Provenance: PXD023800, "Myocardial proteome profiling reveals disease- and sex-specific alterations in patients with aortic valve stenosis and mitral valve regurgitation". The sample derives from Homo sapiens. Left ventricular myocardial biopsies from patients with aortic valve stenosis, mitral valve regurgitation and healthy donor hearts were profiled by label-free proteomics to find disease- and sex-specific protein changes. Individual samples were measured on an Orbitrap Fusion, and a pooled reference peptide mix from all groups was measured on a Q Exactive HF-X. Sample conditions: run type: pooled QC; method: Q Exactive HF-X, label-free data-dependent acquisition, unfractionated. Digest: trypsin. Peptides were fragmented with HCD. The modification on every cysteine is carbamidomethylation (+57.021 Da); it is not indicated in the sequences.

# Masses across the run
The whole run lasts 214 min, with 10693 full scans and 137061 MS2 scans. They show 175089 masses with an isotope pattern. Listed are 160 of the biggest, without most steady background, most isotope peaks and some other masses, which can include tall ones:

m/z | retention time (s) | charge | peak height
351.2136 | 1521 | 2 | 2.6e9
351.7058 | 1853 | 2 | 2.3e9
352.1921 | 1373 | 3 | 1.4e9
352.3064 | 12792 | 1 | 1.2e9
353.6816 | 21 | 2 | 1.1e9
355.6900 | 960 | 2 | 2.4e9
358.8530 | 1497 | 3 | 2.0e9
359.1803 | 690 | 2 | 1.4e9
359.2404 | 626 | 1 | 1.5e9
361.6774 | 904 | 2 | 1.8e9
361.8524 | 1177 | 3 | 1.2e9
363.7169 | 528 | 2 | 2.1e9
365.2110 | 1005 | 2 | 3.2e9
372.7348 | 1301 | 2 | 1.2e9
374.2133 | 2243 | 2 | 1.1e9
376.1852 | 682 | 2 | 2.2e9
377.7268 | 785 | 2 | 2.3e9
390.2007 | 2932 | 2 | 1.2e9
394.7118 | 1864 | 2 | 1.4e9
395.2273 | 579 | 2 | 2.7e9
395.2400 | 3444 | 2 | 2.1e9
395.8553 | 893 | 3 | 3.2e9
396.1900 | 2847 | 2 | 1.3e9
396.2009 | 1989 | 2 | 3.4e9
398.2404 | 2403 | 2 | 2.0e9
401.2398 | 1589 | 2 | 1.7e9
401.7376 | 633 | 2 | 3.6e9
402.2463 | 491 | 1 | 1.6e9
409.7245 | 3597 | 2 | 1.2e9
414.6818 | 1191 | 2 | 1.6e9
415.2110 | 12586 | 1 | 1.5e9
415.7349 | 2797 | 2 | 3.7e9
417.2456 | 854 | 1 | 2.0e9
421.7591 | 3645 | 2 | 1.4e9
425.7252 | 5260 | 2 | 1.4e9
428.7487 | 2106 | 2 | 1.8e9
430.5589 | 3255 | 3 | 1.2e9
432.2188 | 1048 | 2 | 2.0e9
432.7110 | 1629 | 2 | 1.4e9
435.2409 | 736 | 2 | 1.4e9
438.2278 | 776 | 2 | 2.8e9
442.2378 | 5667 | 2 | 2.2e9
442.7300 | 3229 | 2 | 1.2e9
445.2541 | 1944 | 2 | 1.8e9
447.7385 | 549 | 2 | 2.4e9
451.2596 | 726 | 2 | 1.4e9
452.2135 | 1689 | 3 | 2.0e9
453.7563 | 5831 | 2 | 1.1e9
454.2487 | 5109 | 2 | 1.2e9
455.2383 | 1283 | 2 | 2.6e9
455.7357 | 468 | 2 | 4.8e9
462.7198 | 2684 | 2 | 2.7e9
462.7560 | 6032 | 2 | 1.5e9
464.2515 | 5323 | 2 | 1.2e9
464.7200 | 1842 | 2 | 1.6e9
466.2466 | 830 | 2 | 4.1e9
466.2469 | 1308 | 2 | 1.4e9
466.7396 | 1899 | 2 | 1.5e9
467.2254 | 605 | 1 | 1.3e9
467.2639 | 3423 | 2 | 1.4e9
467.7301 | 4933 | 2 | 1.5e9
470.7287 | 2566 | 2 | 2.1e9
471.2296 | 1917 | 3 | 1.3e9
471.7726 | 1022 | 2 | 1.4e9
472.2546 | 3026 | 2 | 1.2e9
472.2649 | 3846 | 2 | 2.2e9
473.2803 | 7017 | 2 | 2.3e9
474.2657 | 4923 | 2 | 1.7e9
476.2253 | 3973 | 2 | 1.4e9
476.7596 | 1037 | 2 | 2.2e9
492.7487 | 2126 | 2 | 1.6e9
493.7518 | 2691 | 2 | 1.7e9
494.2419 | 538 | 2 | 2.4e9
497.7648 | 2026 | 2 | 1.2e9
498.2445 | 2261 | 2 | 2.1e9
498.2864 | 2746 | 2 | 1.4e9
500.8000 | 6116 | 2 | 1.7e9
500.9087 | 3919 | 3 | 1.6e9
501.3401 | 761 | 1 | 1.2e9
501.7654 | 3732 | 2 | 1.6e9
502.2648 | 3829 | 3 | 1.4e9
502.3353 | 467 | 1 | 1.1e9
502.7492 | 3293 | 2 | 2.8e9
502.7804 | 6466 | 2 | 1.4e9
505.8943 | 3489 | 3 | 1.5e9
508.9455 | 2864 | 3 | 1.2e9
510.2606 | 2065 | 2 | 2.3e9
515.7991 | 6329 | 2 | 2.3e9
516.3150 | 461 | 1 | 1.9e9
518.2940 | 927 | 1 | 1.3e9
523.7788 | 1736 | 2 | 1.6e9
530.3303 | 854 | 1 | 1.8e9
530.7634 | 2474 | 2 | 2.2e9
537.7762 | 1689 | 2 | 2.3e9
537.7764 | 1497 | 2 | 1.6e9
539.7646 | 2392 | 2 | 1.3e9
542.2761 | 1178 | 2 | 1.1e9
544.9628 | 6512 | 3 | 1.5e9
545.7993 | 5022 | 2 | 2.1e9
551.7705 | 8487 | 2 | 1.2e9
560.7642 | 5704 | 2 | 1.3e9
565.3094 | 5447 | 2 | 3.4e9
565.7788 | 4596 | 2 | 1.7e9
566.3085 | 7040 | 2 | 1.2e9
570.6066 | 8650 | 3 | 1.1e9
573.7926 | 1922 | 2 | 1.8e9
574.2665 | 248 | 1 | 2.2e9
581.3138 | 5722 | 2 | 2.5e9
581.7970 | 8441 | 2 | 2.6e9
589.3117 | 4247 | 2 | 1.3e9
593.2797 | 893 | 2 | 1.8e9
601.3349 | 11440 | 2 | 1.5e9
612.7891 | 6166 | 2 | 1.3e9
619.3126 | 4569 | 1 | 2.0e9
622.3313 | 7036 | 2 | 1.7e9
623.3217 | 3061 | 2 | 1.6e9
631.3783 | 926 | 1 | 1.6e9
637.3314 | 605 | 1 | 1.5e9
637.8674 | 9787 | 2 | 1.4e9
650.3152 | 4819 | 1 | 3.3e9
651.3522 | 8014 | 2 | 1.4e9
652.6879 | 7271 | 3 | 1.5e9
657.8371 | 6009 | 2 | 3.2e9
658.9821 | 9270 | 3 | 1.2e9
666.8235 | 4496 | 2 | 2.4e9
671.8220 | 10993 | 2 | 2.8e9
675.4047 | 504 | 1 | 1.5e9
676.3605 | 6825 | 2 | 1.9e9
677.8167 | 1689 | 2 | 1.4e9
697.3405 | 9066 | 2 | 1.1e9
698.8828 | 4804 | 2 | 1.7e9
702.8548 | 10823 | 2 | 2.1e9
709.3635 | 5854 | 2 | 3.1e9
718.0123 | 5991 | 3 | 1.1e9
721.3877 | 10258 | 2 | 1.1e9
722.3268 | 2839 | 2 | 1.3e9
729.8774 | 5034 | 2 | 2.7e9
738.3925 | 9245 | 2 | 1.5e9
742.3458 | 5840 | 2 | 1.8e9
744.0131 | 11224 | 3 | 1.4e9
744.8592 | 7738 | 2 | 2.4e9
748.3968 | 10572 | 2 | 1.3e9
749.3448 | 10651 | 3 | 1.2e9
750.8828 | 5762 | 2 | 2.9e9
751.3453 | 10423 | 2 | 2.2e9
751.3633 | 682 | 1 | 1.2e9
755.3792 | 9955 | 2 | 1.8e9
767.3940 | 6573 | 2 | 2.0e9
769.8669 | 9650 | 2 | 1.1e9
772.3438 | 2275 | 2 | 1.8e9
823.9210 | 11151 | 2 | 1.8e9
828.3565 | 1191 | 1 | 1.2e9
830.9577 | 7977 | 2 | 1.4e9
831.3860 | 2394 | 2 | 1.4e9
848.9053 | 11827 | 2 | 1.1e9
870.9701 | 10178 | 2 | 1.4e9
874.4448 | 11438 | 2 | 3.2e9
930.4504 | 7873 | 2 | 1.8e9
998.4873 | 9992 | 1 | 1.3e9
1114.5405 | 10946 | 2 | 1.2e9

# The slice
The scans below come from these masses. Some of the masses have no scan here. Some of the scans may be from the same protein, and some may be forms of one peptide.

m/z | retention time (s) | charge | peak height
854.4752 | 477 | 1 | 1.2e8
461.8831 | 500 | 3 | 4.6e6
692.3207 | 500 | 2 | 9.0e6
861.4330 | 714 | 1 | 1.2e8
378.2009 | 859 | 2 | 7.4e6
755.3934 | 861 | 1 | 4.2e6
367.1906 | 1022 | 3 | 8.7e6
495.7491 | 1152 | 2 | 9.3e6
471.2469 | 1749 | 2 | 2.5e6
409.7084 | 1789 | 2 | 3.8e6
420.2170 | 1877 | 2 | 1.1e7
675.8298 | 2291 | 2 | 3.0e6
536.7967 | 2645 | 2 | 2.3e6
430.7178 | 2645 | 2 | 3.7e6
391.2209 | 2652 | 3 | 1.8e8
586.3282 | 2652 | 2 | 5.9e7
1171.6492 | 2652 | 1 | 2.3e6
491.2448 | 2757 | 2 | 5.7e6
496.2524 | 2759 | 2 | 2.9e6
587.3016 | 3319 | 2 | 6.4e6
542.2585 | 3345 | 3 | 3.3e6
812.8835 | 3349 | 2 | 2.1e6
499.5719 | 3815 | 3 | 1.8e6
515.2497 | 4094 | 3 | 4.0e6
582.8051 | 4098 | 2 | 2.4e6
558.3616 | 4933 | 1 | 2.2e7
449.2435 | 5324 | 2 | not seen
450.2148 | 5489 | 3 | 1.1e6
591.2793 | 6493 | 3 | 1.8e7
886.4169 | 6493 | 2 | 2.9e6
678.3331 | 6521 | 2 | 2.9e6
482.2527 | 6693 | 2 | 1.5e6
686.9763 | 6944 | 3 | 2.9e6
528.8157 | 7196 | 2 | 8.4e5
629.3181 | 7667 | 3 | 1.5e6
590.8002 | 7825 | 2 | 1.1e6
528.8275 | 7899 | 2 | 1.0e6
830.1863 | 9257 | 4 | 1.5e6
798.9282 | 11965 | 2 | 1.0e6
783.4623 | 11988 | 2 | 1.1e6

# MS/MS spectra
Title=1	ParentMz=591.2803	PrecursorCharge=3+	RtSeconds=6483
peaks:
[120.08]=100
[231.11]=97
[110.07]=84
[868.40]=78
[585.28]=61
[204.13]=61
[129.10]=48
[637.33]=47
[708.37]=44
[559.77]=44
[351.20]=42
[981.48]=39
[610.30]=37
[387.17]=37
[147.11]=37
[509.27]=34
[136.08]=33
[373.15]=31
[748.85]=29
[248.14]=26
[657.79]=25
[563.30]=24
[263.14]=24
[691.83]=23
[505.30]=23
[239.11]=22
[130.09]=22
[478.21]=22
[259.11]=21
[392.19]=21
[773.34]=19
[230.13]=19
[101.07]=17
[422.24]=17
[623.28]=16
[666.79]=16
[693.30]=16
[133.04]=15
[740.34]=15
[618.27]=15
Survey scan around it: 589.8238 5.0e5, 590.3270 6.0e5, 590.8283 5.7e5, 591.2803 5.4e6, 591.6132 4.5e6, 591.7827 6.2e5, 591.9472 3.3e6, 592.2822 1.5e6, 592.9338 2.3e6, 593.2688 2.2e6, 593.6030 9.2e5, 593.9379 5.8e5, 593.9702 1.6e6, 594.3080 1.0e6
Ions assigned: 101.07: a1; 110.07: imm. H; 120.08: imm. F; 129.10: y1-H2O; 130.09: y1-NH3; 133.04: imm. C(cam); 136.08: imm. Y; 147.11: y1; 204.13: y2; 239.11: TH internal; 248.14: a2; 259.11: b2-NH3; 351.20: y3; 387.17: b6-H2O++; 422.24: y4; 509.27: y5; 559.77: y11++; 585.28: precursor-H2O+++; 610.30: y12++; 623.28: b11-H2O++; 637.33: y7; 666.79: b12-H2O++; 691.83: y13++; 708.37: y8; 740.34: y14-NH3++; 748.85: y14++; 773.34: b6-H2O; 868.40: y9; 981.48: y10
Top candidate: QFNYTHICAGASAFGK
Chance of being right: 0.99
Alternative assignments: none
From: Electron transfer flavoprotein subunit alpha, mitochondrial (ETFA, P13804)

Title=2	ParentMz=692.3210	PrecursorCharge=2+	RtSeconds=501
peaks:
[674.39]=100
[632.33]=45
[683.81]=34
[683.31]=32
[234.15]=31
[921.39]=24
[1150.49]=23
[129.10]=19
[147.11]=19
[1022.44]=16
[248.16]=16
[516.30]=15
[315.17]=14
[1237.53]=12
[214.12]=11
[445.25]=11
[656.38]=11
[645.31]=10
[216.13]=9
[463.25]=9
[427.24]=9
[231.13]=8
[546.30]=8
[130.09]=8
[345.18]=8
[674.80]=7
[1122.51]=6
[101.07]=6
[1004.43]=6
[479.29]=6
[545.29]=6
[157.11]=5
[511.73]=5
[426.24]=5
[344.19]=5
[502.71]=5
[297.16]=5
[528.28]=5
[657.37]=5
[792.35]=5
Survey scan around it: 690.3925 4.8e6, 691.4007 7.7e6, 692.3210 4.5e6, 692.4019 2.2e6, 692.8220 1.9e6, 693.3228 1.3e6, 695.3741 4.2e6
Ions assigned: 101.07: imm. Q; 129.10: y1-H2O; 130.09: y1-NH3; 147.11: y1; 216.13: y2-H2O; 234.15: y2; 344.19: y3-H2O; 345.18: y3-NH3; 445.25: y4-H2O; 463.25: y4; 502.71: b8-H2O++; 511.73: b8++; 683.31: precursor-H2O++; 683.81: precursor-NH3++; 792.35: b6; 921.39: b7; 1004.43: b8-H2O; 1022.44: b8; 1122.51: a9; 1150.49: b9; 1237.53: b10
Top candidate: RPQYCSETQSK
Chance of being right: 0.99
Alternative assignments: none
From: Myopalladin (MYPN, Q86TC9)

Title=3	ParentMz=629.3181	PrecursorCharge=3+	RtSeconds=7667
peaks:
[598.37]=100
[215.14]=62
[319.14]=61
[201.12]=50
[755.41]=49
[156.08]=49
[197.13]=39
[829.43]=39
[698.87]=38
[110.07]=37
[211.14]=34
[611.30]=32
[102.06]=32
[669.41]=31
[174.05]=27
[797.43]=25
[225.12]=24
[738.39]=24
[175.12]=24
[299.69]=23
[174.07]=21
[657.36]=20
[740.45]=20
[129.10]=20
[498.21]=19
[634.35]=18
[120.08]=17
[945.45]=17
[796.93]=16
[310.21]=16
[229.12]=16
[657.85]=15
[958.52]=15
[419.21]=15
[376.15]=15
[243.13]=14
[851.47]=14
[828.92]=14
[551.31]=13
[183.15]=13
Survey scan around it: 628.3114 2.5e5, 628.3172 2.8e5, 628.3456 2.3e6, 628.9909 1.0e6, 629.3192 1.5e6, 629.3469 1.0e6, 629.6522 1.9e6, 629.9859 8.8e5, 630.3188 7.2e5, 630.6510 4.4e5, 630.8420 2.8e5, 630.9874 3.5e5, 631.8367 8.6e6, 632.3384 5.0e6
Ions assigned: 102.06: a1; 110.07: imm. H; 156.08: y1; 215.14: a2; 225.12: b2-H2O; 243.13: b2; 551.31: y10++; 657.36: y12++; 738.39: y7; 851.47: y8
Top candidate: ELENSPDIHIVQAGNLH
Chance of being right: 0.85
Alternative assignments: none
From: Myopalladin (MYPN, Q86TC9)

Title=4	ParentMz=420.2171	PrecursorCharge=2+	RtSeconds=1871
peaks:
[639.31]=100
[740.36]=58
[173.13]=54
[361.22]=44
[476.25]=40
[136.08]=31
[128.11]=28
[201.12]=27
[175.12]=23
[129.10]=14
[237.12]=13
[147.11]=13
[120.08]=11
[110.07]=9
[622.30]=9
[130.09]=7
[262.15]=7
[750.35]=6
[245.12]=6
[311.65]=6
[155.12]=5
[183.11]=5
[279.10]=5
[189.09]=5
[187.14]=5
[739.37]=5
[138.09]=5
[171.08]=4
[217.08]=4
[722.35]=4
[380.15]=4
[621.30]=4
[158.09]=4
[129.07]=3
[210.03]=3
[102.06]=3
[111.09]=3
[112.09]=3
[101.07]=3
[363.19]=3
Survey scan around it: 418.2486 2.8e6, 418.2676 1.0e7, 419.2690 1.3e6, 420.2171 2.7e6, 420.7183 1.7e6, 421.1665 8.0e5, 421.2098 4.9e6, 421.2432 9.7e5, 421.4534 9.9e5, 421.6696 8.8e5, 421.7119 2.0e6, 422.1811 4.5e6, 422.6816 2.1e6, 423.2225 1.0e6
Ions assigned: 112.09: imm. R-NH3; 136.08: imm. Y; 158.09: y1-NH3; 173.13: a2; 175.12: y1; 183.11: b2-H2O; 201.12: b2; 245.12: y2-NH3; 262.15: y2; 279.10: YD internal; 361.22: y3; 380.15: TYD internal; 476.25: y4; 621.30: y5-H2O; 639.31: y5; 722.35: y6-H2O; 740.36: y6
Top candidate: VTYDVSR
Chance of being right: 0.95
Alternative assignments: none
From: Inter-alpha-trypsin inhibitor heavy chain H1 (ITIH1, P19827)

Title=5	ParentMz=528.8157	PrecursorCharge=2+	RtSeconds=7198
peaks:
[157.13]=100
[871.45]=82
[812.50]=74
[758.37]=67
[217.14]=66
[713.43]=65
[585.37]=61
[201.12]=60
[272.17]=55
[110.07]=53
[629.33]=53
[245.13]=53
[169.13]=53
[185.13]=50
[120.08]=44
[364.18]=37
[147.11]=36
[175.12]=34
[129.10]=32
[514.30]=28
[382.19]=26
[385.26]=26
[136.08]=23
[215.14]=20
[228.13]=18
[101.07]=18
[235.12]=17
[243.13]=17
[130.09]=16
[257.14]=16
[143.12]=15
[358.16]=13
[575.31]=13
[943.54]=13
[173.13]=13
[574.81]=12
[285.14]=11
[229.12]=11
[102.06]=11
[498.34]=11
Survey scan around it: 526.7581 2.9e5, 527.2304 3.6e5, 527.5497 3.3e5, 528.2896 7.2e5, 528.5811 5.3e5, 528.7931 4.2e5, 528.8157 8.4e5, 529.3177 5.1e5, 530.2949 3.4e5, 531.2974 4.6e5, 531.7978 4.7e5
Ions assigned: 101.07: imm. Q; 175.12: y1; 217.14: a2; 245.13: b2; 385.26: y3; 498.34: y4; 585.37: y5; 713.43: y6; 812.50: y7; 943.54: y8
Top candidate: LMVQSLPIR
Chance of being right: 0.99
Alternative assignments: none
From: Myopalladin (MYPN, Q86TC9)

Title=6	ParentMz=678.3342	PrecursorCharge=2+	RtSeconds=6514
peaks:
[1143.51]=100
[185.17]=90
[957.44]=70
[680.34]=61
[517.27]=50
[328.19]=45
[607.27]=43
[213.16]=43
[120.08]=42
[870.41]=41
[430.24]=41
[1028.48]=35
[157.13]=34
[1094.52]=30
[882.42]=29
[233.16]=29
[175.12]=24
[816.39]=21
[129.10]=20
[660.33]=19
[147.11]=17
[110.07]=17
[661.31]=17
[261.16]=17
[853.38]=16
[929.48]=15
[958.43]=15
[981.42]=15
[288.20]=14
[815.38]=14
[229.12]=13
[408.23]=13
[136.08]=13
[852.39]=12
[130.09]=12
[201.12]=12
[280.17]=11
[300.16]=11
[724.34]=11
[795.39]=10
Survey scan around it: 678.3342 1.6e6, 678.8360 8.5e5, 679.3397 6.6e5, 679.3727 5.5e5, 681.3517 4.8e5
Ions assigned: 136.08: imm. Y; 175.12: y1; 185.17: a2; 201.12: LD-CO internal; 213.16: b2; 229.12: LD internal; 300.16: LDA internal; 328.19: b3; 430.24: y4; 517.27: y5; 680.34: y6; 853.38: y7-NH3; 870.41: y7; 957.44: y8; 1028.48: y9; 1143.51: y10
Top candidate: VLDASW(+3.99)YSPGTR
Chance of being right: 0.90
Alternative assignments: none
From: Thiosulfate sulfurtransferase (TST, Q16762)

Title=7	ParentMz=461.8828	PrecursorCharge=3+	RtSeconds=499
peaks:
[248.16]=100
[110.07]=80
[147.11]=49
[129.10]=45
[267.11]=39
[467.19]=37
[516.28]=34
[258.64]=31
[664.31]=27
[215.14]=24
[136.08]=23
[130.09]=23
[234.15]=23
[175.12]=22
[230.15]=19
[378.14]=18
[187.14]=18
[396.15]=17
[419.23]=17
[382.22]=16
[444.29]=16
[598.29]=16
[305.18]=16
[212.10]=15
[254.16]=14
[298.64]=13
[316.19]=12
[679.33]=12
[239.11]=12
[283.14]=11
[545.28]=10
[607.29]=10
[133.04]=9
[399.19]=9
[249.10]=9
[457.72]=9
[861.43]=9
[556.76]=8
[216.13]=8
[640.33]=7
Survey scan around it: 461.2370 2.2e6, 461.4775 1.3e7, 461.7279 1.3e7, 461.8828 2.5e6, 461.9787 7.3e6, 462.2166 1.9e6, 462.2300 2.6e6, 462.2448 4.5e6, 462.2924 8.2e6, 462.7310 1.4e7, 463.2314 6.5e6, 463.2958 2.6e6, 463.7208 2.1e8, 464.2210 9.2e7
Ions assigned: 129.10: y1-H2O; 130.09: y1-NH3; 133.04: imm. C(cam); 136.08: imm. Y; 147.11: y1; 216.13: y2-H2O; 234.15: y2; 254.16: b2; 382.22: b3; 545.28: b4; 679.33: y6
Top candidate: RPQYCSETQSK
Chance of being right: 0.99
Alternative assignments: none
From: Myopalladin (MYPN, Q86TC9)
Likely interfering peptide: HEEAPGHRPTTNPNASK (4+), giving 267.11: b2; 305.18: y3; 396.15: b3; 419.23: y4; 467.19: b4; 516.28: y5

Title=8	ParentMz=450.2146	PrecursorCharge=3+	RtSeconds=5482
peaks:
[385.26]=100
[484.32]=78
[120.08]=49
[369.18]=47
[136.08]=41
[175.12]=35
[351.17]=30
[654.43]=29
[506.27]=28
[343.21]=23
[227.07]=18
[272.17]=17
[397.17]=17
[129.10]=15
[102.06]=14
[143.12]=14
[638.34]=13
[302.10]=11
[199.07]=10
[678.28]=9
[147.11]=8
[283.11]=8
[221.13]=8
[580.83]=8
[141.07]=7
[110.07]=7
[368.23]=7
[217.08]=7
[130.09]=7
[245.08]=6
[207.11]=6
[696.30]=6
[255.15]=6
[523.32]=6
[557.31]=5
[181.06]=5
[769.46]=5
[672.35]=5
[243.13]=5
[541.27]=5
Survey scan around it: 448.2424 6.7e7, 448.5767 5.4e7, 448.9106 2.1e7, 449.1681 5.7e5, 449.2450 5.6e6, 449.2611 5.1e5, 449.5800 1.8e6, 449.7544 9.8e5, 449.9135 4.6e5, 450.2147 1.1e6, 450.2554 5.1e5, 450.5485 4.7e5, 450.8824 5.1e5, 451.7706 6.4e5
Ions assigned: 102.06: imm. E; 110.07: imm. H; 120.08: imm. F; 136.08: imm. Y; 175.12: y1; 255.15: y2-NH3; 272.17: y2; 302.10: b3; 343.21: y3; 506.27: y4; 678.28: b7-H2O; 696.30: b7
Top candidate: DGEHLGSFYAPR
Chance of being right: 0.99
Alternative assignments: none
From: Thiosulfate sulfurtransferase (TST, Q16762)

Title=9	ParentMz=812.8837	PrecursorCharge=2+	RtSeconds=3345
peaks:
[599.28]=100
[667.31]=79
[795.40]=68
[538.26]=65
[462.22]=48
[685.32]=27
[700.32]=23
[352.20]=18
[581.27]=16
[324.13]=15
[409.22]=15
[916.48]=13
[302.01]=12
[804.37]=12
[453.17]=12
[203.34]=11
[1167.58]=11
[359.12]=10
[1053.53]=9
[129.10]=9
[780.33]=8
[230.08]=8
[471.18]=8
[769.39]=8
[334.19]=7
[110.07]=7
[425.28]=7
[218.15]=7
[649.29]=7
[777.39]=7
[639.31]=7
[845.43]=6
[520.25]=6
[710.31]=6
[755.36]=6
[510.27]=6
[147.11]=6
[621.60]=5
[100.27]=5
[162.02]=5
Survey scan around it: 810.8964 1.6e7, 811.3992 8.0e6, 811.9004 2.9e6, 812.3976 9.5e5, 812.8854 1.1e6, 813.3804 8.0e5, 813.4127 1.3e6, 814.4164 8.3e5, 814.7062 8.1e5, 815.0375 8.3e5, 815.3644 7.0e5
Ions assigned: 110.07: imm. H; 129.10: y1-H2O; 147.11: y1; 218.15: y2; 230.08: b2; 359.12: b3; 755.36: y13++; 780.33: b7; 804.37: precursor-NH3++; 845.43: y7; 916.48: y8; 1053.53: y9; 1167.58: y10
Top candidate: DNEVNHALEQQEAK
Chance of being right: 0.90
Alternative assignments: none
From: Myopalladin (MYPN, Q86TC9)

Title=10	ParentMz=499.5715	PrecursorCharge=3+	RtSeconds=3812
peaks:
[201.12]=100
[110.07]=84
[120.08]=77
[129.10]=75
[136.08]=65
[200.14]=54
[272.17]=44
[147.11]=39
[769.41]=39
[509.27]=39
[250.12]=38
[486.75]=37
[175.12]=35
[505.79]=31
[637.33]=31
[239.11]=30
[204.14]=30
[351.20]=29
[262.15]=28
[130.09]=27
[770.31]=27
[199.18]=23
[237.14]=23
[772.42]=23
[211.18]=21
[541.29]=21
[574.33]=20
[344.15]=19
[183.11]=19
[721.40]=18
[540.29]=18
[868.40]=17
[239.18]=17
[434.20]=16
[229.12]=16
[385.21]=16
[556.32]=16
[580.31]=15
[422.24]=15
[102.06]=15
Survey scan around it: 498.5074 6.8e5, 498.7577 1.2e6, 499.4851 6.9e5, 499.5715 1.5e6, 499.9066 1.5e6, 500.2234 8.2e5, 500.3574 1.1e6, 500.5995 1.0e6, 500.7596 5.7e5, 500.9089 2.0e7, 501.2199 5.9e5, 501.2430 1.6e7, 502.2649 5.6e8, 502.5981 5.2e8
Against scan 1, this peptide measures about 275.13 Da lighter. Recurring here: scan 1's y1, y2, y3, y4, y5, y7 and y9.
Ions assigned: 110.07: imm. H; 120.08: imm. F; 129.10: y1-H2O; 130.09: y1-NH3; 136.08: imm. Y; 147.11: y1; 204.14: y2; 250.12: a2; 351.20: y3; 422.24: y4; 509.27: y5; 580.31: y6; 637.33: y7; 868.40: y9
Top candidate: NYTHICAGASAFGK
Chance of being right: 0.99
Alternative assignments: none
From: Electron transfer flavoprotein subunit alpha, mitochondrial (ETFA, P13804)

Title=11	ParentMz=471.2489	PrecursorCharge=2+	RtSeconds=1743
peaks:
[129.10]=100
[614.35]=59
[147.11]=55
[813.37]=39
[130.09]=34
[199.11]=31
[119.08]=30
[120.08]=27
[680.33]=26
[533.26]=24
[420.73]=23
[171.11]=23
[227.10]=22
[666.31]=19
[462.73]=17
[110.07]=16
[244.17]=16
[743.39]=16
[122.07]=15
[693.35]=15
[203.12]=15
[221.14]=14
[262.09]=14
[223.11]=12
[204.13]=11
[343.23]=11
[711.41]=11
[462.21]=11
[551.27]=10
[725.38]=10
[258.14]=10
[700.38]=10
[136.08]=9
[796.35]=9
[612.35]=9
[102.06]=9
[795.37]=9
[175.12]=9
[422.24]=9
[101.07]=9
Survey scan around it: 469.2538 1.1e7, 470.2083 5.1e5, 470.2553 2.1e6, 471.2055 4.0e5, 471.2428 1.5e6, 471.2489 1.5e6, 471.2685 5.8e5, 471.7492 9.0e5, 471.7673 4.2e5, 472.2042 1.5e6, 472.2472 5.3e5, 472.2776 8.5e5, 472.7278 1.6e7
Ions assigned: 102.06: imm. E; 129.10: y1-H2O; 130.09: y1-NH3; 147.11: y1; 171.11: a2; 199.11: b2; 343.23: y3; 420.73: y8++; 614.35: y6; 725.38: y7-H2O; 743.39: y7
Top candidate: TPEPSSPVK
Chance of being right: 0.90
Alternative assignments: none
From: Myopalladin (MYPN, Q86TC9)

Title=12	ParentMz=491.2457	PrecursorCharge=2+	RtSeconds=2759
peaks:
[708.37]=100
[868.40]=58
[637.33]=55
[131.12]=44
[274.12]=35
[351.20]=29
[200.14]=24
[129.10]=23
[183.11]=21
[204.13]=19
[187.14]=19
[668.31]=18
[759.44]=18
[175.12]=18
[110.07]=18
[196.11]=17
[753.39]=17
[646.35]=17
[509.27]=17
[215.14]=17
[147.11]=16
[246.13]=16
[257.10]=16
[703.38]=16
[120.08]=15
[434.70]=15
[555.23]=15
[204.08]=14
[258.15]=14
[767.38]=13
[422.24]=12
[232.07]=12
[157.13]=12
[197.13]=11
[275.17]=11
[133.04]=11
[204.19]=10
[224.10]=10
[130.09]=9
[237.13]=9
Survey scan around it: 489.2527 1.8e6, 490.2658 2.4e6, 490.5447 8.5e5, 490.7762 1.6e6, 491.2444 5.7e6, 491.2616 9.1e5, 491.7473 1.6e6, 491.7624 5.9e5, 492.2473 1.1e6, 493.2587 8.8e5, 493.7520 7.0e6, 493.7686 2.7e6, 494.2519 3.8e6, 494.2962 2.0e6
Against scan 10, this peptide measures about 515.22 Da lighter. The peaks in common include that scan's y1, y2, y3, y4, y5, y7 and y9.
Ions assigned: 120.08: imm. F; 129.10: y1-H2O; 130.09: y1-NH3; 133.04: imm. C(cam); 147.11: y1; 204.08: CA-CO internal; 204.13: y2; 232.07: CA internal; 246.13: a2; 274.12: b2; 351.20: y3; 422.24: y4; 434.70: y9++; 509.27: y5; 637.33: y7; 708.37: y8; 868.40: y9
Top candidate: ICAGASAFGK
Chance of being right: 0.99
Alternative assignments: none
From: Electron transfer flavoprotein subunit alpha, mitochondrial (ETFA, P13804)

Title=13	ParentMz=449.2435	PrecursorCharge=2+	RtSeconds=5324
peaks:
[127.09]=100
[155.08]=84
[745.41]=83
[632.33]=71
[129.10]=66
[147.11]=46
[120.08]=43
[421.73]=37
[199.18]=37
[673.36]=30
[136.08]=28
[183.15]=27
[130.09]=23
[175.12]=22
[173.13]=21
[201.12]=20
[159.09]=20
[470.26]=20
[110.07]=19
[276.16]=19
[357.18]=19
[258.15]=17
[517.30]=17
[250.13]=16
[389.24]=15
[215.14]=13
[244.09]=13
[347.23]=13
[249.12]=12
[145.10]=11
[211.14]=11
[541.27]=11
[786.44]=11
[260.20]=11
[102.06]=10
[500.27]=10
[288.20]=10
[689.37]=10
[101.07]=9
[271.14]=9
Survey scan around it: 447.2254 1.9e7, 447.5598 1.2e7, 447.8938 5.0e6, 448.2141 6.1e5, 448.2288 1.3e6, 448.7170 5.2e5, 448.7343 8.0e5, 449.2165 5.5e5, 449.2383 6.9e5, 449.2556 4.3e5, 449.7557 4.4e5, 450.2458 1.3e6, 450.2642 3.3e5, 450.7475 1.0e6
Ions assigned: -
Top candidate: unidentified

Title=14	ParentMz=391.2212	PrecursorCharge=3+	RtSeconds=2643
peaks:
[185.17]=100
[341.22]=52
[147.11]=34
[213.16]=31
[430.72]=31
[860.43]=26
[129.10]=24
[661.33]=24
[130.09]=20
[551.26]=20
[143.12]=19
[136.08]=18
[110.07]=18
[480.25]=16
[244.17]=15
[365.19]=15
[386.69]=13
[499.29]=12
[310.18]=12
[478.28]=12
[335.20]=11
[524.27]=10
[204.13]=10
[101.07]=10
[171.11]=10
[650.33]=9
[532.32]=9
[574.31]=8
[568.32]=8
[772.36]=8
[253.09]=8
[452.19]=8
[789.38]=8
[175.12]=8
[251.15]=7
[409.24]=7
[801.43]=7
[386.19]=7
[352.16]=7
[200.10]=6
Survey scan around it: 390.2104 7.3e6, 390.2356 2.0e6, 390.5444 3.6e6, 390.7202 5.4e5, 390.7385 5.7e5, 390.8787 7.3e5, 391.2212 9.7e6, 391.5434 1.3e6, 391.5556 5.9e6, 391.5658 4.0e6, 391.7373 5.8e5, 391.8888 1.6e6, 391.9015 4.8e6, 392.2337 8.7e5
Ions assigned: 101.07: imm. Q; 110.07: imm. H; 129.10: y1-H2O; 130.09: y1-NH3; 136.08: imm. Y; 143.12: VA-CO internal; 147.11: y1; 171.11: VA internal; 185.17: a2; 200.10: AQ internal; 213.16: b2; 253.09: HD internal; 310.18: y2; 352.16: HDV internal; 386.19: y6-H2O++; 386.69: y6-NH3++; 409.24: y3; 430.72: y7++; 452.19: AQHD internal; 480.25: y8++; 524.27: y4; 661.33: y5; 772.36: y6-NH3; 789.38: y6; 860.43: y7
Top candidate: VLVAQHDVYK
Chance of being right: 0.99
Alternative assignments: none
From: Electron transfer flavoprotein subunit alpha, mitochondrial (ETFA, P13804)

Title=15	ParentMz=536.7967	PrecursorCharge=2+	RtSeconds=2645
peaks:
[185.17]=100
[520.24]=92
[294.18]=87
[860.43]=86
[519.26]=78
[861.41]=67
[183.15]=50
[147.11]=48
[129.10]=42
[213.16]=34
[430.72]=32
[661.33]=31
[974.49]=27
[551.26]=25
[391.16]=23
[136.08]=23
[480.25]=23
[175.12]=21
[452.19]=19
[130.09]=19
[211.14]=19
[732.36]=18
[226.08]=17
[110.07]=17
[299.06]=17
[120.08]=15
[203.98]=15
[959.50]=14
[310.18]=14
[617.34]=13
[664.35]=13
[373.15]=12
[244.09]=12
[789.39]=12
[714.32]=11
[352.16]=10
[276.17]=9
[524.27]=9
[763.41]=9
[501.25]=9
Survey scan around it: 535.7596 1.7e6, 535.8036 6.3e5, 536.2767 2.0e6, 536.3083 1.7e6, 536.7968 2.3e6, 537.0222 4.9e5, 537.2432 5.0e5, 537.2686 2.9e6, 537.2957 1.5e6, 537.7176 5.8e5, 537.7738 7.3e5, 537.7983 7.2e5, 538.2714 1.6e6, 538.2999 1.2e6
Compared with scan 14, this peptide measures about 99.06 Da lighter. Shared peaks include scan 14's y1, y2, y4, y5, y6, y7, y7++ and y8++.
Ions assigned: 110.07: imm. H; 129.10: y1-H2O; 130.09: y1-NH3; 136.08: imm. Y; 147.11: y1; 185.17: a2; 213.16: b2; 310.18: y2; 352.16: HDV internal; 430.72: y7++; 452.19: AQHD internal; 480.25: y8++; 524.27: y4; 661.33: y5; 763.41: b7; 789.39: y6; 860.43: y7; 959.50: y8
Top candidate: LVAQHDVYK
Chance of being right: 0.90
Alternative assignments: none
From: Electron transfer flavoprotein subunit alpha, mitochondrial (ETFA, P13804)

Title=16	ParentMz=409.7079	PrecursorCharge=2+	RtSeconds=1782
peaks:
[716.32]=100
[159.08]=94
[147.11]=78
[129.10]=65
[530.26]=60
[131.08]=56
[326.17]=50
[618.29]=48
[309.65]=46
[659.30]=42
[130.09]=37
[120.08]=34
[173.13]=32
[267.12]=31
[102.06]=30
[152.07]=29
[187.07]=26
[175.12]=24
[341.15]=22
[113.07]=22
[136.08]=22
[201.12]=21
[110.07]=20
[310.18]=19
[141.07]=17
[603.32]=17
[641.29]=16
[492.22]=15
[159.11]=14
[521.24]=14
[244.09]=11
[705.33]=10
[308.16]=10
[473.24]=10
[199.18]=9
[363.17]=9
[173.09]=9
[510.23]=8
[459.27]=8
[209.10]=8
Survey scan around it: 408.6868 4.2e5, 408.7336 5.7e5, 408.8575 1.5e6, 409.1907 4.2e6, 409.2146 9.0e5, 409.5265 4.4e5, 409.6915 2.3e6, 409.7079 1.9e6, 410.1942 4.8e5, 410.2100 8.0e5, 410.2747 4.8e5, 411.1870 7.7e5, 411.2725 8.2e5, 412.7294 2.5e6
Ions assigned: 129.10: y1-H2O; 130.09: y1-NH3; 147.11: y1; 173.13: a2; 201.12: b2; 309.65: y5++; 341.15: PDQ internal; 521.24: y4; 618.29: y5; 705.33: y6
Top candidate: LSPDQMK
Chance of being right: 0.95
Alternative assignments: none
From: Myopalladin (MYPN, Q86TC9)

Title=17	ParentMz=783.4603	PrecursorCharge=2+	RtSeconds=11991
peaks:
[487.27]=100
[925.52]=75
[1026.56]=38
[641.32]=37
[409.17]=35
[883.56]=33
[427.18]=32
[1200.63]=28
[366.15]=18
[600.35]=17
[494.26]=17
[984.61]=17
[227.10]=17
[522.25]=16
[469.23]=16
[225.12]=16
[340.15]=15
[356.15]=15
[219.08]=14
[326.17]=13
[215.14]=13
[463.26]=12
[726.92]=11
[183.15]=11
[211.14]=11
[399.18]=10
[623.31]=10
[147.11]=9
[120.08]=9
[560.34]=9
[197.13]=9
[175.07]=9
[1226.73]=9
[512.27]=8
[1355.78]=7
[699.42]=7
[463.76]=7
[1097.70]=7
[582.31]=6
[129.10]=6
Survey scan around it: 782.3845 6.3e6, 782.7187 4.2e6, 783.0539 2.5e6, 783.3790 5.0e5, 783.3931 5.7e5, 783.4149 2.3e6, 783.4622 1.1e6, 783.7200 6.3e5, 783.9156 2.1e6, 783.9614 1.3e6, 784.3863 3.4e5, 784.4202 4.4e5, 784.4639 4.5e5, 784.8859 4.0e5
Ions assigned: 129.10: y1-H2O; 147.11: y1; 183.15: a2; 211.14: b2; 469.23: b4; 560.34: y5; 582.31: b5; 726.92: y13++; 883.56: y8; 984.61: y9; 1097.70: y10; 1226.73: y11; 1355.78: y12
Top candidate: LPEELTPLILATQK
Chance of being right: 0.99
Alternative assignments: none
From: Electron transfer flavoprotein subunit alpha, mitochondrial (ETFA, P13804)

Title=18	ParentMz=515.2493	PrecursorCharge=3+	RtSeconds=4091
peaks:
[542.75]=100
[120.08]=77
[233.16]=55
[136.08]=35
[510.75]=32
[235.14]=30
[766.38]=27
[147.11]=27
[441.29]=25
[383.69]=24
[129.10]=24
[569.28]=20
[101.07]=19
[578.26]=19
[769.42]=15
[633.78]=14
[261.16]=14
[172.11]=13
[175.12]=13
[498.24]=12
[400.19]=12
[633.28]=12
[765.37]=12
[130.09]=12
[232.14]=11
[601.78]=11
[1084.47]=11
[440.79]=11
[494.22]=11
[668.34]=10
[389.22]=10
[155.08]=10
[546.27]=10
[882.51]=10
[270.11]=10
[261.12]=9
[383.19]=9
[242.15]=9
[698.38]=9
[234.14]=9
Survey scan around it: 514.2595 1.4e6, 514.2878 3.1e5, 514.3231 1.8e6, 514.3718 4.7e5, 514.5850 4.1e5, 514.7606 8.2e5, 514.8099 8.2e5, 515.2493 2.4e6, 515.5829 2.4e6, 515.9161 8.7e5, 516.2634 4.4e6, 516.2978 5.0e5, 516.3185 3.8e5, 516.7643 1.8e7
Ions assigned: 101.07: imm. Q; 120.08: imm. F; 155.08: PG internal; 175.12: y1; 232.14: y2; 233.16: a2; 242.15: LQ internal; 261.16: b2; 270.11: PGD internal; 389.22: b3; 494.22: y9++; 498.24: y4; 510.75: y10-CH4SO++; 542.75: y10++; 546.27: y11-CH4SO++; 569.28: y5; 578.26: y11++; 633.28: y12-H2O++; 633.78: y12-NH3++; 668.34: y6; 1084.47: y10
Top candidate: FLQAPGDM(+15.99)VAHEGR
Chance of being right: 0.55
Alternative assignments: FLQAP(+15.99)GDMVAHEGR (confidence 0.40)
From: Myopalladin (MYPN, Q86TC9)

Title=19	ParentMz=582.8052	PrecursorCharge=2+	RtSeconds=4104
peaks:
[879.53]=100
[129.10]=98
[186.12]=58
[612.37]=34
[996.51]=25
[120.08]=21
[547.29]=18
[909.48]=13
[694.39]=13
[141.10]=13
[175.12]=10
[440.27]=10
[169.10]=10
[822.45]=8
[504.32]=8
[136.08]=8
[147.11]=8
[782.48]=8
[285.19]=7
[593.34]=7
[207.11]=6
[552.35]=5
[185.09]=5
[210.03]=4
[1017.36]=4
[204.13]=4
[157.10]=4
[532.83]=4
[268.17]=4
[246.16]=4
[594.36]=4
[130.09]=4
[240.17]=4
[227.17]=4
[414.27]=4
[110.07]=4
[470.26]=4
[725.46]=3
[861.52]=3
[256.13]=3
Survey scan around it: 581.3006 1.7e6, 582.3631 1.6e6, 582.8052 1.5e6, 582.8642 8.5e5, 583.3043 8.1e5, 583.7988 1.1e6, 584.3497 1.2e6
Ions assigned: 120.08: imm. F; 141.10: a2; 169.10: b2; 175.12: y1; 246.16: y2; 256.13: b3; 547.29: y10++; 593.34: y5; 694.39: y6; 822.45: y7; 909.48: y8; 996.51: y9
Top candidate: APSSQTFSLAR
Chance of being right: 0.99
Alternative assignments: none
From: Myopalladin (MYPN, Q86TC9)

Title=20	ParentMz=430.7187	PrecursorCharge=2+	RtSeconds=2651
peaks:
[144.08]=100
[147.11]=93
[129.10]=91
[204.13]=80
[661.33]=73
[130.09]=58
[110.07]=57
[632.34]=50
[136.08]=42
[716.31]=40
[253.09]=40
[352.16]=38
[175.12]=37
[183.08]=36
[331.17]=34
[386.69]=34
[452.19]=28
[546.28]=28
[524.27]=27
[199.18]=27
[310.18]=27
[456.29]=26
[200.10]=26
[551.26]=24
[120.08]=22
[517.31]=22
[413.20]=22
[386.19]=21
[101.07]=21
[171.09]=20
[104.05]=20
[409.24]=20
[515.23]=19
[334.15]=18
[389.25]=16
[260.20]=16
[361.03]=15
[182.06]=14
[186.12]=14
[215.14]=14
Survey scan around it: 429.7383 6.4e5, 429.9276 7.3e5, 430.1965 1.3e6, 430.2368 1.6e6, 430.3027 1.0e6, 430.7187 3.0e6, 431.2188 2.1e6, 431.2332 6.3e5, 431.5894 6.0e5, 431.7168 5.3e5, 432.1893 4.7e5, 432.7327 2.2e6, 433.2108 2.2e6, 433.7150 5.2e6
Compared with scan 15, the neutral mass is about 212.16 Da lighter. Shared peaks include scan 15's y1, y2, y4 and y5. Shifted by that mass: that scan's b7 to 551.26 (b5 here).
Ions assigned: 101.07: imm. Q; 110.07: imm. H; 129.10: y1-H2O; 130.09: y1-NH3; 136.08: imm. Y; 147.11: y1; 183.08: b2-NH3; 200.10: b2; 253.09: HD internal; 310.18: y2; 331.17: y5++; 352.16: HDV internal; 386.19: y6-H2O++; 386.69: y6-NH3++; 409.24: y3; 452.19: b4; 515.23: HDVY internal; 524.27: y4; 551.26: b5; 661.33: y5
Top candidate: AQHDVYK
Chance of being right: 0.99
Alternative assignments: none
From: Electron transfer flavoprotein subunit alpha, mitochondrial (ETFA, P13804)

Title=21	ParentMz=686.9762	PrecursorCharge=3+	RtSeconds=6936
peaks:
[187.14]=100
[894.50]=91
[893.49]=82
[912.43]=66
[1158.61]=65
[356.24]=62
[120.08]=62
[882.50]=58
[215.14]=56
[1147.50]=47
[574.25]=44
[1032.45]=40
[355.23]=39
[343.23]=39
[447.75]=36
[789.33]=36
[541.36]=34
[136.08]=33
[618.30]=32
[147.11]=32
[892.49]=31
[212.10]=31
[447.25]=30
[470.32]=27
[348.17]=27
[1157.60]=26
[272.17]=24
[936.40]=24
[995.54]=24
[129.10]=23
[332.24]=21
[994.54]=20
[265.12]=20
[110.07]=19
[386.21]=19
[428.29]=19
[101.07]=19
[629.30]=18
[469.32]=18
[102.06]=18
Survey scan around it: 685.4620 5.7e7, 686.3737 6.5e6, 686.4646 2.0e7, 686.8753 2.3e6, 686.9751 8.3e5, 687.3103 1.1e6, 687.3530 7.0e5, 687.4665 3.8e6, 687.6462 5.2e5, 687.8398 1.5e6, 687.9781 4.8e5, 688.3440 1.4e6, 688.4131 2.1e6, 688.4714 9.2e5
Ions assigned: 101.07: imm. Q; 102.06: imm. E; 110.07: imm. H; 120.08: imm. F; 272.17: y2; 386.21: y3; 574.25: y9++; 618.30: b6-H2O; 629.30: y5; 789.33: y6; 912.43: b8; 936.40: y7; 1032.45: y8-H2O; 1147.50: y9
Top candidate: HSPNLSFEPNFCQDNPR
Chance of being right: 0.90
Alternative assignments: none
From: Myopalladin (MYPN, Q86TC9)

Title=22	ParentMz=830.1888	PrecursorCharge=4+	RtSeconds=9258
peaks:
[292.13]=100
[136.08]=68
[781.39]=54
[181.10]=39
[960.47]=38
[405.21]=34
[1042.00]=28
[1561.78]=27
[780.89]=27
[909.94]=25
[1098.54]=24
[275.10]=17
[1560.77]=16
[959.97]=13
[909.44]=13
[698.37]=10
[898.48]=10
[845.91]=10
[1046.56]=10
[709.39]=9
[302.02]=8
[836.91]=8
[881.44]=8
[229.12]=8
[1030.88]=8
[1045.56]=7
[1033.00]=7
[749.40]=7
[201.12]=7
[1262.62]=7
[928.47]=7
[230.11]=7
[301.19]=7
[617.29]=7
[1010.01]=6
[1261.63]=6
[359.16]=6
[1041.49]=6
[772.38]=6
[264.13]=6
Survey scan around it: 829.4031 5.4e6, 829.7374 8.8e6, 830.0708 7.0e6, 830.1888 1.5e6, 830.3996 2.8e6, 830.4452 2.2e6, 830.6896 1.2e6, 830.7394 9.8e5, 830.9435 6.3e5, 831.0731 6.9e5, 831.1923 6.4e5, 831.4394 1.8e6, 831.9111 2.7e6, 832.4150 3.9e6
Ions assigned: -
Top candidate: no confident match

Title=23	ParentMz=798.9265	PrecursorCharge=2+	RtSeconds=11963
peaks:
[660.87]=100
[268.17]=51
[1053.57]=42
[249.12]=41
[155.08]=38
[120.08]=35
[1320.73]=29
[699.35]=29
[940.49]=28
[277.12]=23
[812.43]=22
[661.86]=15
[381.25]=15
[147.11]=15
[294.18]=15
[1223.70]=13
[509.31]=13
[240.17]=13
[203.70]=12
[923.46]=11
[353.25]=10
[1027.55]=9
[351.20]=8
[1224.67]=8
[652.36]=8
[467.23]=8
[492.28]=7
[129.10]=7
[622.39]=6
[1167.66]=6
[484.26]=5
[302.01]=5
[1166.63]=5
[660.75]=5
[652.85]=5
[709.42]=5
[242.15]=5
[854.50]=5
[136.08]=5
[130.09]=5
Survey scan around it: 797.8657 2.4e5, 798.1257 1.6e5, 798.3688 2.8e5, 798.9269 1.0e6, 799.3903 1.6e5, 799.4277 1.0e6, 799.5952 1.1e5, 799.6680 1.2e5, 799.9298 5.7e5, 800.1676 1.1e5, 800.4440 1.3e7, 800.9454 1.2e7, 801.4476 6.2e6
Ions assigned: 120.08: imm. F; 129.10: y1-H2O; 130.09: y1-NH3; 147.11: y1; 155.08: PG internal; 242.15: LQ internal; 249.12: a2; 268.17: PGI internal; 277.12: b2; 294.18: y2; 381.25: PGIL internal; 467.23: y3-NH3; 484.26: y3; 509.31: PGILQ internal; 622.39: PGILQL internal; 652.36: y11-NH3++; 660.87: y11++; 699.35: y5; 812.43: y6; 923.46: y7-NH3; 940.49: y7; 1053.57: y8; 1320.73: y11
Top candidate: FEPGILQLSQW(+3.99)FK
Chance of being right: 0.90
Alternative assignments: none
From: Prostaglandin reductase 2 (PTGR2, Q8N8N7)

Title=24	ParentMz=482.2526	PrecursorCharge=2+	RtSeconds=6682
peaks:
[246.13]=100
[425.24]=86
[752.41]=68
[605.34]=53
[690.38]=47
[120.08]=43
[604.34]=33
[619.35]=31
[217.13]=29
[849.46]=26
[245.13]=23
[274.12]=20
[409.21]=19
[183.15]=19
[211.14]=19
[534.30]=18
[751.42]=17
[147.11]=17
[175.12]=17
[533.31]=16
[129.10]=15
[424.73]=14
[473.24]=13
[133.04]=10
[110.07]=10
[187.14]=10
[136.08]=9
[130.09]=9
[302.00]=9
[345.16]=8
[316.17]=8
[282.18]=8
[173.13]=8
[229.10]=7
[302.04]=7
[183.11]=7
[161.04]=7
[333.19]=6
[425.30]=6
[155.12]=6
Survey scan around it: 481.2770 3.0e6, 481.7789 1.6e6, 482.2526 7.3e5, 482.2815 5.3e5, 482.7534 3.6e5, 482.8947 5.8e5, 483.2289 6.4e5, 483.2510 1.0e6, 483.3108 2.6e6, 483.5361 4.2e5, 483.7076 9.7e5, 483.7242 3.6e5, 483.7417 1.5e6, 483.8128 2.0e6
Ions assigned: 120.08: imm. F; 129.10: y1-H2O; 130.09: y1-NH3; 133.04: a1; 147.11: y1; 246.13: a2; 274.12: b2; 282.18: IAP internal; 345.16: b3; 409.21: y3; 473.24: PIFD internal; 619.35: y5; 690.38: y6
Top candidate: CIAPIFDK
Chance of being right: 0.98
Alternative assignments: none
From: Myopalladin (MYPN, Q86TC9)

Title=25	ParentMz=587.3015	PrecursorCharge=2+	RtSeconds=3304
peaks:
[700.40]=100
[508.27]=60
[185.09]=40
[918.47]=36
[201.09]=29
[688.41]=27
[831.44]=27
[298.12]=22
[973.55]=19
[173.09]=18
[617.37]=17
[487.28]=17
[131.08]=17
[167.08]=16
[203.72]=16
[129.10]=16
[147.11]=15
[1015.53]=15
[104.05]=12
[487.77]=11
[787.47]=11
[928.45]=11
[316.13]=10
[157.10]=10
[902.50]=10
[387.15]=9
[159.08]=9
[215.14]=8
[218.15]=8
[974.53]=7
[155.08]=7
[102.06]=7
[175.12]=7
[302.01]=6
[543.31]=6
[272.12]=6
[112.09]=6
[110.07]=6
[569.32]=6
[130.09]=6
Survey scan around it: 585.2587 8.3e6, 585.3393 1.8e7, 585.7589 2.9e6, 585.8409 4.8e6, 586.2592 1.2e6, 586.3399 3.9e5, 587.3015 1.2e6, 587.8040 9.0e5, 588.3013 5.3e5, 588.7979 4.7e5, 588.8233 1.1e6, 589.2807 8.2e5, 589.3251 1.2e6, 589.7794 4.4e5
Ions assigned: 104.05: imm. M; 129.10: y1-H2O; 130.09: y1-NH3; 131.08: a2; 147.11: y1; 157.10: PS-CO internal; 159.08: b2; 167.08: PS-H2O internal; 185.09: PS internal; 218.15: y2; 298.12: PSM-H2O internal; 316.13: PSM internal; 508.27: y10++; 700.40: y7; 831.44: y8; 918.47: y9; 1015.53: y10
Top candidate: SAPSMPSQGLAK
Chance of being right: 0.99
Alternative assignments: none
From: Myopalladin (MYPN, Q86TC9)

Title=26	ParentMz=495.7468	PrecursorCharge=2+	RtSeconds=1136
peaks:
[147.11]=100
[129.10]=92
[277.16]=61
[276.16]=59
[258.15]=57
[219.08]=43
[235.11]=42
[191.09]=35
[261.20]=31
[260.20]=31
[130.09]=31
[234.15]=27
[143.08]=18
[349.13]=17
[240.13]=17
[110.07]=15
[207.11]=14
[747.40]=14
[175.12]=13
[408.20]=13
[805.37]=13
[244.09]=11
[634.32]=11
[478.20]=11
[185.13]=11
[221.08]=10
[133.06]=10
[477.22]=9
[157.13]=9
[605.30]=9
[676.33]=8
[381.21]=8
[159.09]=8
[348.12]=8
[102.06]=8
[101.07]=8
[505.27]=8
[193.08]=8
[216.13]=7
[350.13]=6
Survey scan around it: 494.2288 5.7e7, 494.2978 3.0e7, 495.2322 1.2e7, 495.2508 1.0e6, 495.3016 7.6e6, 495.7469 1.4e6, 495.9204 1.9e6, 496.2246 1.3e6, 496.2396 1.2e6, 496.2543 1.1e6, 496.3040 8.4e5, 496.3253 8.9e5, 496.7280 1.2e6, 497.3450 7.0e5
Ions assigned: 102.06: imm. E; 129.10: y1-H2O; 130.09: y1-NH3; 147.11: y1; 216.13: y2-H2O; 234.15: y2; 244.09: b2; 505.27: y4; 634.32: y5; 747.40: y6
Top candidate: NELERDSK
Chance of being right: 0.90
Alternative assignments: none
From: Sorting nexin-12 (SNX12, Q9UMY4)

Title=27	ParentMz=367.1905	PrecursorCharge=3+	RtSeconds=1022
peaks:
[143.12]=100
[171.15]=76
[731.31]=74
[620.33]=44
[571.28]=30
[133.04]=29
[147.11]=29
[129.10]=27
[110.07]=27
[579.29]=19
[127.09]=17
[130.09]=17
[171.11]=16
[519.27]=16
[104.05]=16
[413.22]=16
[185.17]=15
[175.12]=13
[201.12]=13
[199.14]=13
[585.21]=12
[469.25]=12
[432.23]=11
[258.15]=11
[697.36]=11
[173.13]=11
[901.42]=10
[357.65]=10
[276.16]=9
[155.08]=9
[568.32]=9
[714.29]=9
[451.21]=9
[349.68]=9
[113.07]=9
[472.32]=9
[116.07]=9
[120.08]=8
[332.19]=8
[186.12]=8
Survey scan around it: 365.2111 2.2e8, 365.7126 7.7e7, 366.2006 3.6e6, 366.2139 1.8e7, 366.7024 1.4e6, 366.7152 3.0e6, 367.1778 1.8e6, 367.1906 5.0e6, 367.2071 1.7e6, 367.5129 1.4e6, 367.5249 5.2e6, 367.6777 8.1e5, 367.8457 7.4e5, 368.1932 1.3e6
Ions assigned: 110.07: imm. H; 129.10: y1-H2O; 130.09: y1-NH3; 133.04: imm. C(cam); 143.12: GI-CO internal; 147.11: y1; 171.11: GI internal; 171.15: a2; 199.14: b2; 258.15: y2-H2O; 276.16: y2; 357.65: y6-NH3++; 413.22: y3; 451.21: y8++; 571.28: y5; 714.29: y6-NH3; 731.31: y6; 901.42: y8
Top candidate: VVGICGTHEK
Chance of being right: 0.99
Alternative assignments: none
From: Prostaglandin reductase 2 (PTGR2, Q8N8N7)

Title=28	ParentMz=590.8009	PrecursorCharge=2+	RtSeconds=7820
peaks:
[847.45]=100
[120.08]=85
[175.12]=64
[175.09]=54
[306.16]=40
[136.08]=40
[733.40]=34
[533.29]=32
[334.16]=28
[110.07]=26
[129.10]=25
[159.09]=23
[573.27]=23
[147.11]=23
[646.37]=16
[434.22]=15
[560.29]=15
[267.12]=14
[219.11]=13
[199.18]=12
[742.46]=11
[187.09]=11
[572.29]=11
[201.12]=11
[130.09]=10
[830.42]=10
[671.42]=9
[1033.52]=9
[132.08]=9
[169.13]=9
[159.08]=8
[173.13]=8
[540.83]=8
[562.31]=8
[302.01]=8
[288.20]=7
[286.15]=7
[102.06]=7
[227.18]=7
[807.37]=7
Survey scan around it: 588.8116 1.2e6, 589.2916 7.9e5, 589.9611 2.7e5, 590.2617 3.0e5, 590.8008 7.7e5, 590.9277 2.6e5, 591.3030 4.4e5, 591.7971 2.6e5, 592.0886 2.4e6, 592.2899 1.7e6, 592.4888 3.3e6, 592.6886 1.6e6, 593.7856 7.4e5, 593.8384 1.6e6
Ions assigned: 120.08: imm. F; 159.09: imm. W; 173.13: SI-CO internal; 175.12: y1; 201.12: SI internal; 286.15: y2-NH3; 306.16: a2; 334.16: b2; 434.22: y3; 533.29: y4; 646.37: y5; 733.40: y6; 830.42: y7-NH3; 847.45: y7; 1033.52: y8
Top candidate: FWNSIVMQR
Chance of being right: 0.99
Alternative assignments: none
From: Coiled-coil-helix-coiled-coil-helix domain-containing protein 7 (CHCHD7, Q9BUK0)

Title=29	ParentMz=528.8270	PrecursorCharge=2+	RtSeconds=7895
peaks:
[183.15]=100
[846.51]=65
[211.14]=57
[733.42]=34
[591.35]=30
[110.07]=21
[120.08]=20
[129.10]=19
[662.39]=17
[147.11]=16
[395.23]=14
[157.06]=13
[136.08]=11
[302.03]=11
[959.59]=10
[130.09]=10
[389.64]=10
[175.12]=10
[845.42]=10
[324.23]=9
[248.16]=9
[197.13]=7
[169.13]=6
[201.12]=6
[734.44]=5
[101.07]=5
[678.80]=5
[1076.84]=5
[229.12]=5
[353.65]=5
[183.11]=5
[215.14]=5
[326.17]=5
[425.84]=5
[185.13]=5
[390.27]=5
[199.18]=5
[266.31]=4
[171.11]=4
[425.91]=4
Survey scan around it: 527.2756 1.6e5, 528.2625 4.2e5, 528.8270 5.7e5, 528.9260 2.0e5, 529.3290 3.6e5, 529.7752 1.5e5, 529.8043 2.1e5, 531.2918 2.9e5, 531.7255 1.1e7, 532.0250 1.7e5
Ions assigned: 120.08: imm. F; 129.10: y1-H2O; 130.09: y1-NH3; 147.11: y1; 169.13: PV-CO internal; 183.15: a2; 185.13: IA internal; 197.13: PV internal; 211.14: b2; 248.16: y2; 395.23: y3; 591.35: y5; 662.39: y6; 733.42: y7; 846.51: y8; 959.59: y9
Top candidate: PIIAAPVFTK
Chance of being right: 0.99
Alternative assignments: none
From: Myopalladin (MYPN, Q86TC9)

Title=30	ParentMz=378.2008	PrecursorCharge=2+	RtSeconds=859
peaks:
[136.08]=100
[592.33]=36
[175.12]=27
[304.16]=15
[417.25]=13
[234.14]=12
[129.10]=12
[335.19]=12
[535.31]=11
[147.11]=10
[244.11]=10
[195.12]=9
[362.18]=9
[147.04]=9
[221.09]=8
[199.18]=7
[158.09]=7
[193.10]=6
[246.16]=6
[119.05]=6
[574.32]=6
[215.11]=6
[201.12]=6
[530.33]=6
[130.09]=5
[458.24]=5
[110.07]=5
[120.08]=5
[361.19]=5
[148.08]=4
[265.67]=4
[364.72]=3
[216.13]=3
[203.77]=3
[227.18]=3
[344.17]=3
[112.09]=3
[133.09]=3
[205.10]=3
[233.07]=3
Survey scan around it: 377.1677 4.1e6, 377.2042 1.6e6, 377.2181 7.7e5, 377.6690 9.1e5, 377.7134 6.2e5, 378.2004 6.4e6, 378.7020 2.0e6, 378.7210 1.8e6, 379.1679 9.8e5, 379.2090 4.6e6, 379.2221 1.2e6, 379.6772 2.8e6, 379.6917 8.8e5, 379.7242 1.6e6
Ions assigned: 129.10: y1-H2O; 130.09: y1-NH3; 136.08: imm. Y; 147.11: y1; 193.10: a2; 201.12: SL internal; 216.13: y2-H2O; 221.09: b2; 234.14: y2; 335.19: y3; 535.31: y5; 574.32: y6-H2O; 592.33: y6
Top candidate: YGSLTSK
Chance of being right: 0.98
Alternative assignments: none
From: Myopalladin (MYPN, Q86TC9)

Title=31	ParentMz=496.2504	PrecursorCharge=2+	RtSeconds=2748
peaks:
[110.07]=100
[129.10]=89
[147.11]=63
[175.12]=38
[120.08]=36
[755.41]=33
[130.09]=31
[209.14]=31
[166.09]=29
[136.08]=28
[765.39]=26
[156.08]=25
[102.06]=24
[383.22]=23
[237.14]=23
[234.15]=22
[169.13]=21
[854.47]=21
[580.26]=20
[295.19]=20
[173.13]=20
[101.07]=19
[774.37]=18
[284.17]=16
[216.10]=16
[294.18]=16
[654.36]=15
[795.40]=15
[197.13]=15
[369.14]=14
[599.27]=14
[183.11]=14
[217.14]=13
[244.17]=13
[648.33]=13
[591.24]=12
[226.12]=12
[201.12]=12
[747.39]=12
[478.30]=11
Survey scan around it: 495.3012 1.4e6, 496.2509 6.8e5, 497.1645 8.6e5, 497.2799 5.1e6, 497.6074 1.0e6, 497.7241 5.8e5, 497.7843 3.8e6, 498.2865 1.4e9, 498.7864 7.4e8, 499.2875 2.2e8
Ions assigned: 102.06: imm. E; 129.10: y1-H2O; 130.09: y1-NH3; 147.11: y1; 216.10: a2; 234.15: y2; 747.39: y6
Top candidate: NELERDSK selected as M+1
Chance of being right: 0.65
Alternative assignments: none
From: Sorting nexin-12 (SNX12, Q9UMY4), if the peptide is right

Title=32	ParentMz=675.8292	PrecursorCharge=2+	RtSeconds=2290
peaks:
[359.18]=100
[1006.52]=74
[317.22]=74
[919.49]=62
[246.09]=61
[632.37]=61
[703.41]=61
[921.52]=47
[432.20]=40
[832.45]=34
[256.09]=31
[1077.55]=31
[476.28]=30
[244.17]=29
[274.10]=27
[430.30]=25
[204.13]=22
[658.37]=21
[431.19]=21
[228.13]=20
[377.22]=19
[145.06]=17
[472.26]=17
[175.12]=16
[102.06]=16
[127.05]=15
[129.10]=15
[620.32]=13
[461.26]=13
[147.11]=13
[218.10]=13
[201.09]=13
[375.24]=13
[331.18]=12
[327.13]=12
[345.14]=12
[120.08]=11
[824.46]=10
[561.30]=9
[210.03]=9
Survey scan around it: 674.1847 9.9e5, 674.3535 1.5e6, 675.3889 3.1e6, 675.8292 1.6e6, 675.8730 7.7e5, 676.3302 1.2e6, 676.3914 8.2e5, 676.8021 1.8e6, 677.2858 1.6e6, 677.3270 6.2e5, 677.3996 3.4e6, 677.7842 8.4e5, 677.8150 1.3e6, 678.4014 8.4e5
Ions assigned: 102.06: imm. E; 127.05: b2-H2O; 145.06: b2; 175.12: y1; 201.09: EA internal; 228.13: AGV internal; 256.09: b3-H2O; 274.10: b3; 327.13: b4-H2O; 345.14: b4; 377.22: y3; 476.28: y4; 632.37: y6; 703.41: y7; 832.45: y8; 919.49: y9; 1006.52: y10; 1077.55: y11
Top candidate: GSEASSEAGVVTTR
Chance of being right: 0.99
Alternative assignments: none
From: Myopalladin (MYPN, Q86TC9)

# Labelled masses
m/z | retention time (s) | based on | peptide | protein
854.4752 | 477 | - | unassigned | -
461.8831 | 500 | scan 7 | RPQYCSETQSK | MYPN
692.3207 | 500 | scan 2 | RPQYCSETQSK | MYPN
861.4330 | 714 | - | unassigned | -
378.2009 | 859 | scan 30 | YGSLTSK | MYPN
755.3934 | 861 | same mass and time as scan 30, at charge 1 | YGSLTSK | MYPN
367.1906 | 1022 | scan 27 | VVGICGTHEK | PTGR2
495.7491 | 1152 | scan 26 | NELERDSK | SNX12
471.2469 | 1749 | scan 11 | TPEPSSPVK | MYPN
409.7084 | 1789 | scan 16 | LSPDQMK | MYPN
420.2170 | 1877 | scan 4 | VTYDVSR | ITIH1
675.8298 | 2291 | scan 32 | GSEASSEAGVVTTR | MYPN
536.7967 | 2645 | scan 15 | LVAQHDVYK | ETFA
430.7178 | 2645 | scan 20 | AQHDVYK | ETFA
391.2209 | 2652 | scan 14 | VLVAQHDVYK | ETFA
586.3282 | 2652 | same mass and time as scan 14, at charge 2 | VLVAQHDVYK | ETFA
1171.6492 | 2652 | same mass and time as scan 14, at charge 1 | VLVAQHDVYK | ETFA
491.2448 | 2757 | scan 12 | ICAGASAFGK | ETFA
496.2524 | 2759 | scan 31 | NELERDSK selected as M+1 (uncertain) | SNX12, if the peptide is right
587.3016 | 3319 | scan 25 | SAPSMPSQGLAK | MYPN
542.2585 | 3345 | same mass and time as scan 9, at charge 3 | DNEVNHALEQQEAK | MYPN
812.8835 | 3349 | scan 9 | DNEVNHALEQQEAK | MYPN
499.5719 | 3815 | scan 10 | NYTHICAGASAFGK | ETFA
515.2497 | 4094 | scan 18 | FLQAPGDM(+15.99)VAHEGR (site uncertain) | MYPN
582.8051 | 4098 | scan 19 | APSSQTFSLAR | MYPN
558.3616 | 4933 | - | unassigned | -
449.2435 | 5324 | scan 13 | unassigned | -
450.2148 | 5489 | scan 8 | DGEHLGSFYAPR | TST
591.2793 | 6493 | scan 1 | QFNYTHICAGASAFGK | ETFA
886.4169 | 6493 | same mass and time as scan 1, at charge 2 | QFNYTHICAGASAFGK | ETFA
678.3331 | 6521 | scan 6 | VLDASW(+3.99)YSPGTR | TST
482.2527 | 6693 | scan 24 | CIAPIFDK | MYPN
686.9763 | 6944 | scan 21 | HSPNLSFEPNFCQDNPR | MYPN
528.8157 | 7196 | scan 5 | LMVQSLPIR | MYPN
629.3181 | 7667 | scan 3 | ELENSPDIHIVQAGNLH | MYPN
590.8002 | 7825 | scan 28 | FWNSIVMQR | CHCHD7
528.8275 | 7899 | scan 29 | PIIAAPVFTK | MYPN
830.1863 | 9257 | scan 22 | unassigned | -
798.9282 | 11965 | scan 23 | FEPGILQLSQW(+3.99)FK | PTGR2
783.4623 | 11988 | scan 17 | LPEELTPLILATQK | ETFA

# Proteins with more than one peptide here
- Scans 1, 10, 12, 14, 15, 17 and 20: 7 peptides of Electron transfer flavoprotein subunit alpha, mitochondrial (ETFA, P13804). These scans cover residues 76-85 and 88-117 of its 333 residues.
- Scans 2, 3, 5, 7, 9, 11, 16, 18, 19, 21, 24, 25, 29, 30 and 32: 14 peptides of Myopalladin (MYPN, Q86TC9). These scans cover residues 100-123, 137-147, 221-234, 308-324, 430-439, 608-621, 639-647, 712-722, 851-862, 942-949, 1034-1042, 1075-1088 and 1284-1290 of its 1320 residues.
- Scans 6 and 8: 2 peptides of Thiosulfate sulfurtransferase (TST, Q16762). These scans cover residues 31-42 and 100-111 of its 297 residues.
- Scans 23 and 27: 2 peptides of Prostaglandin reductase 2 (PTGR2, Q8N8N7). These scans cover residues 183-192 and 296-308 of its 351 residues.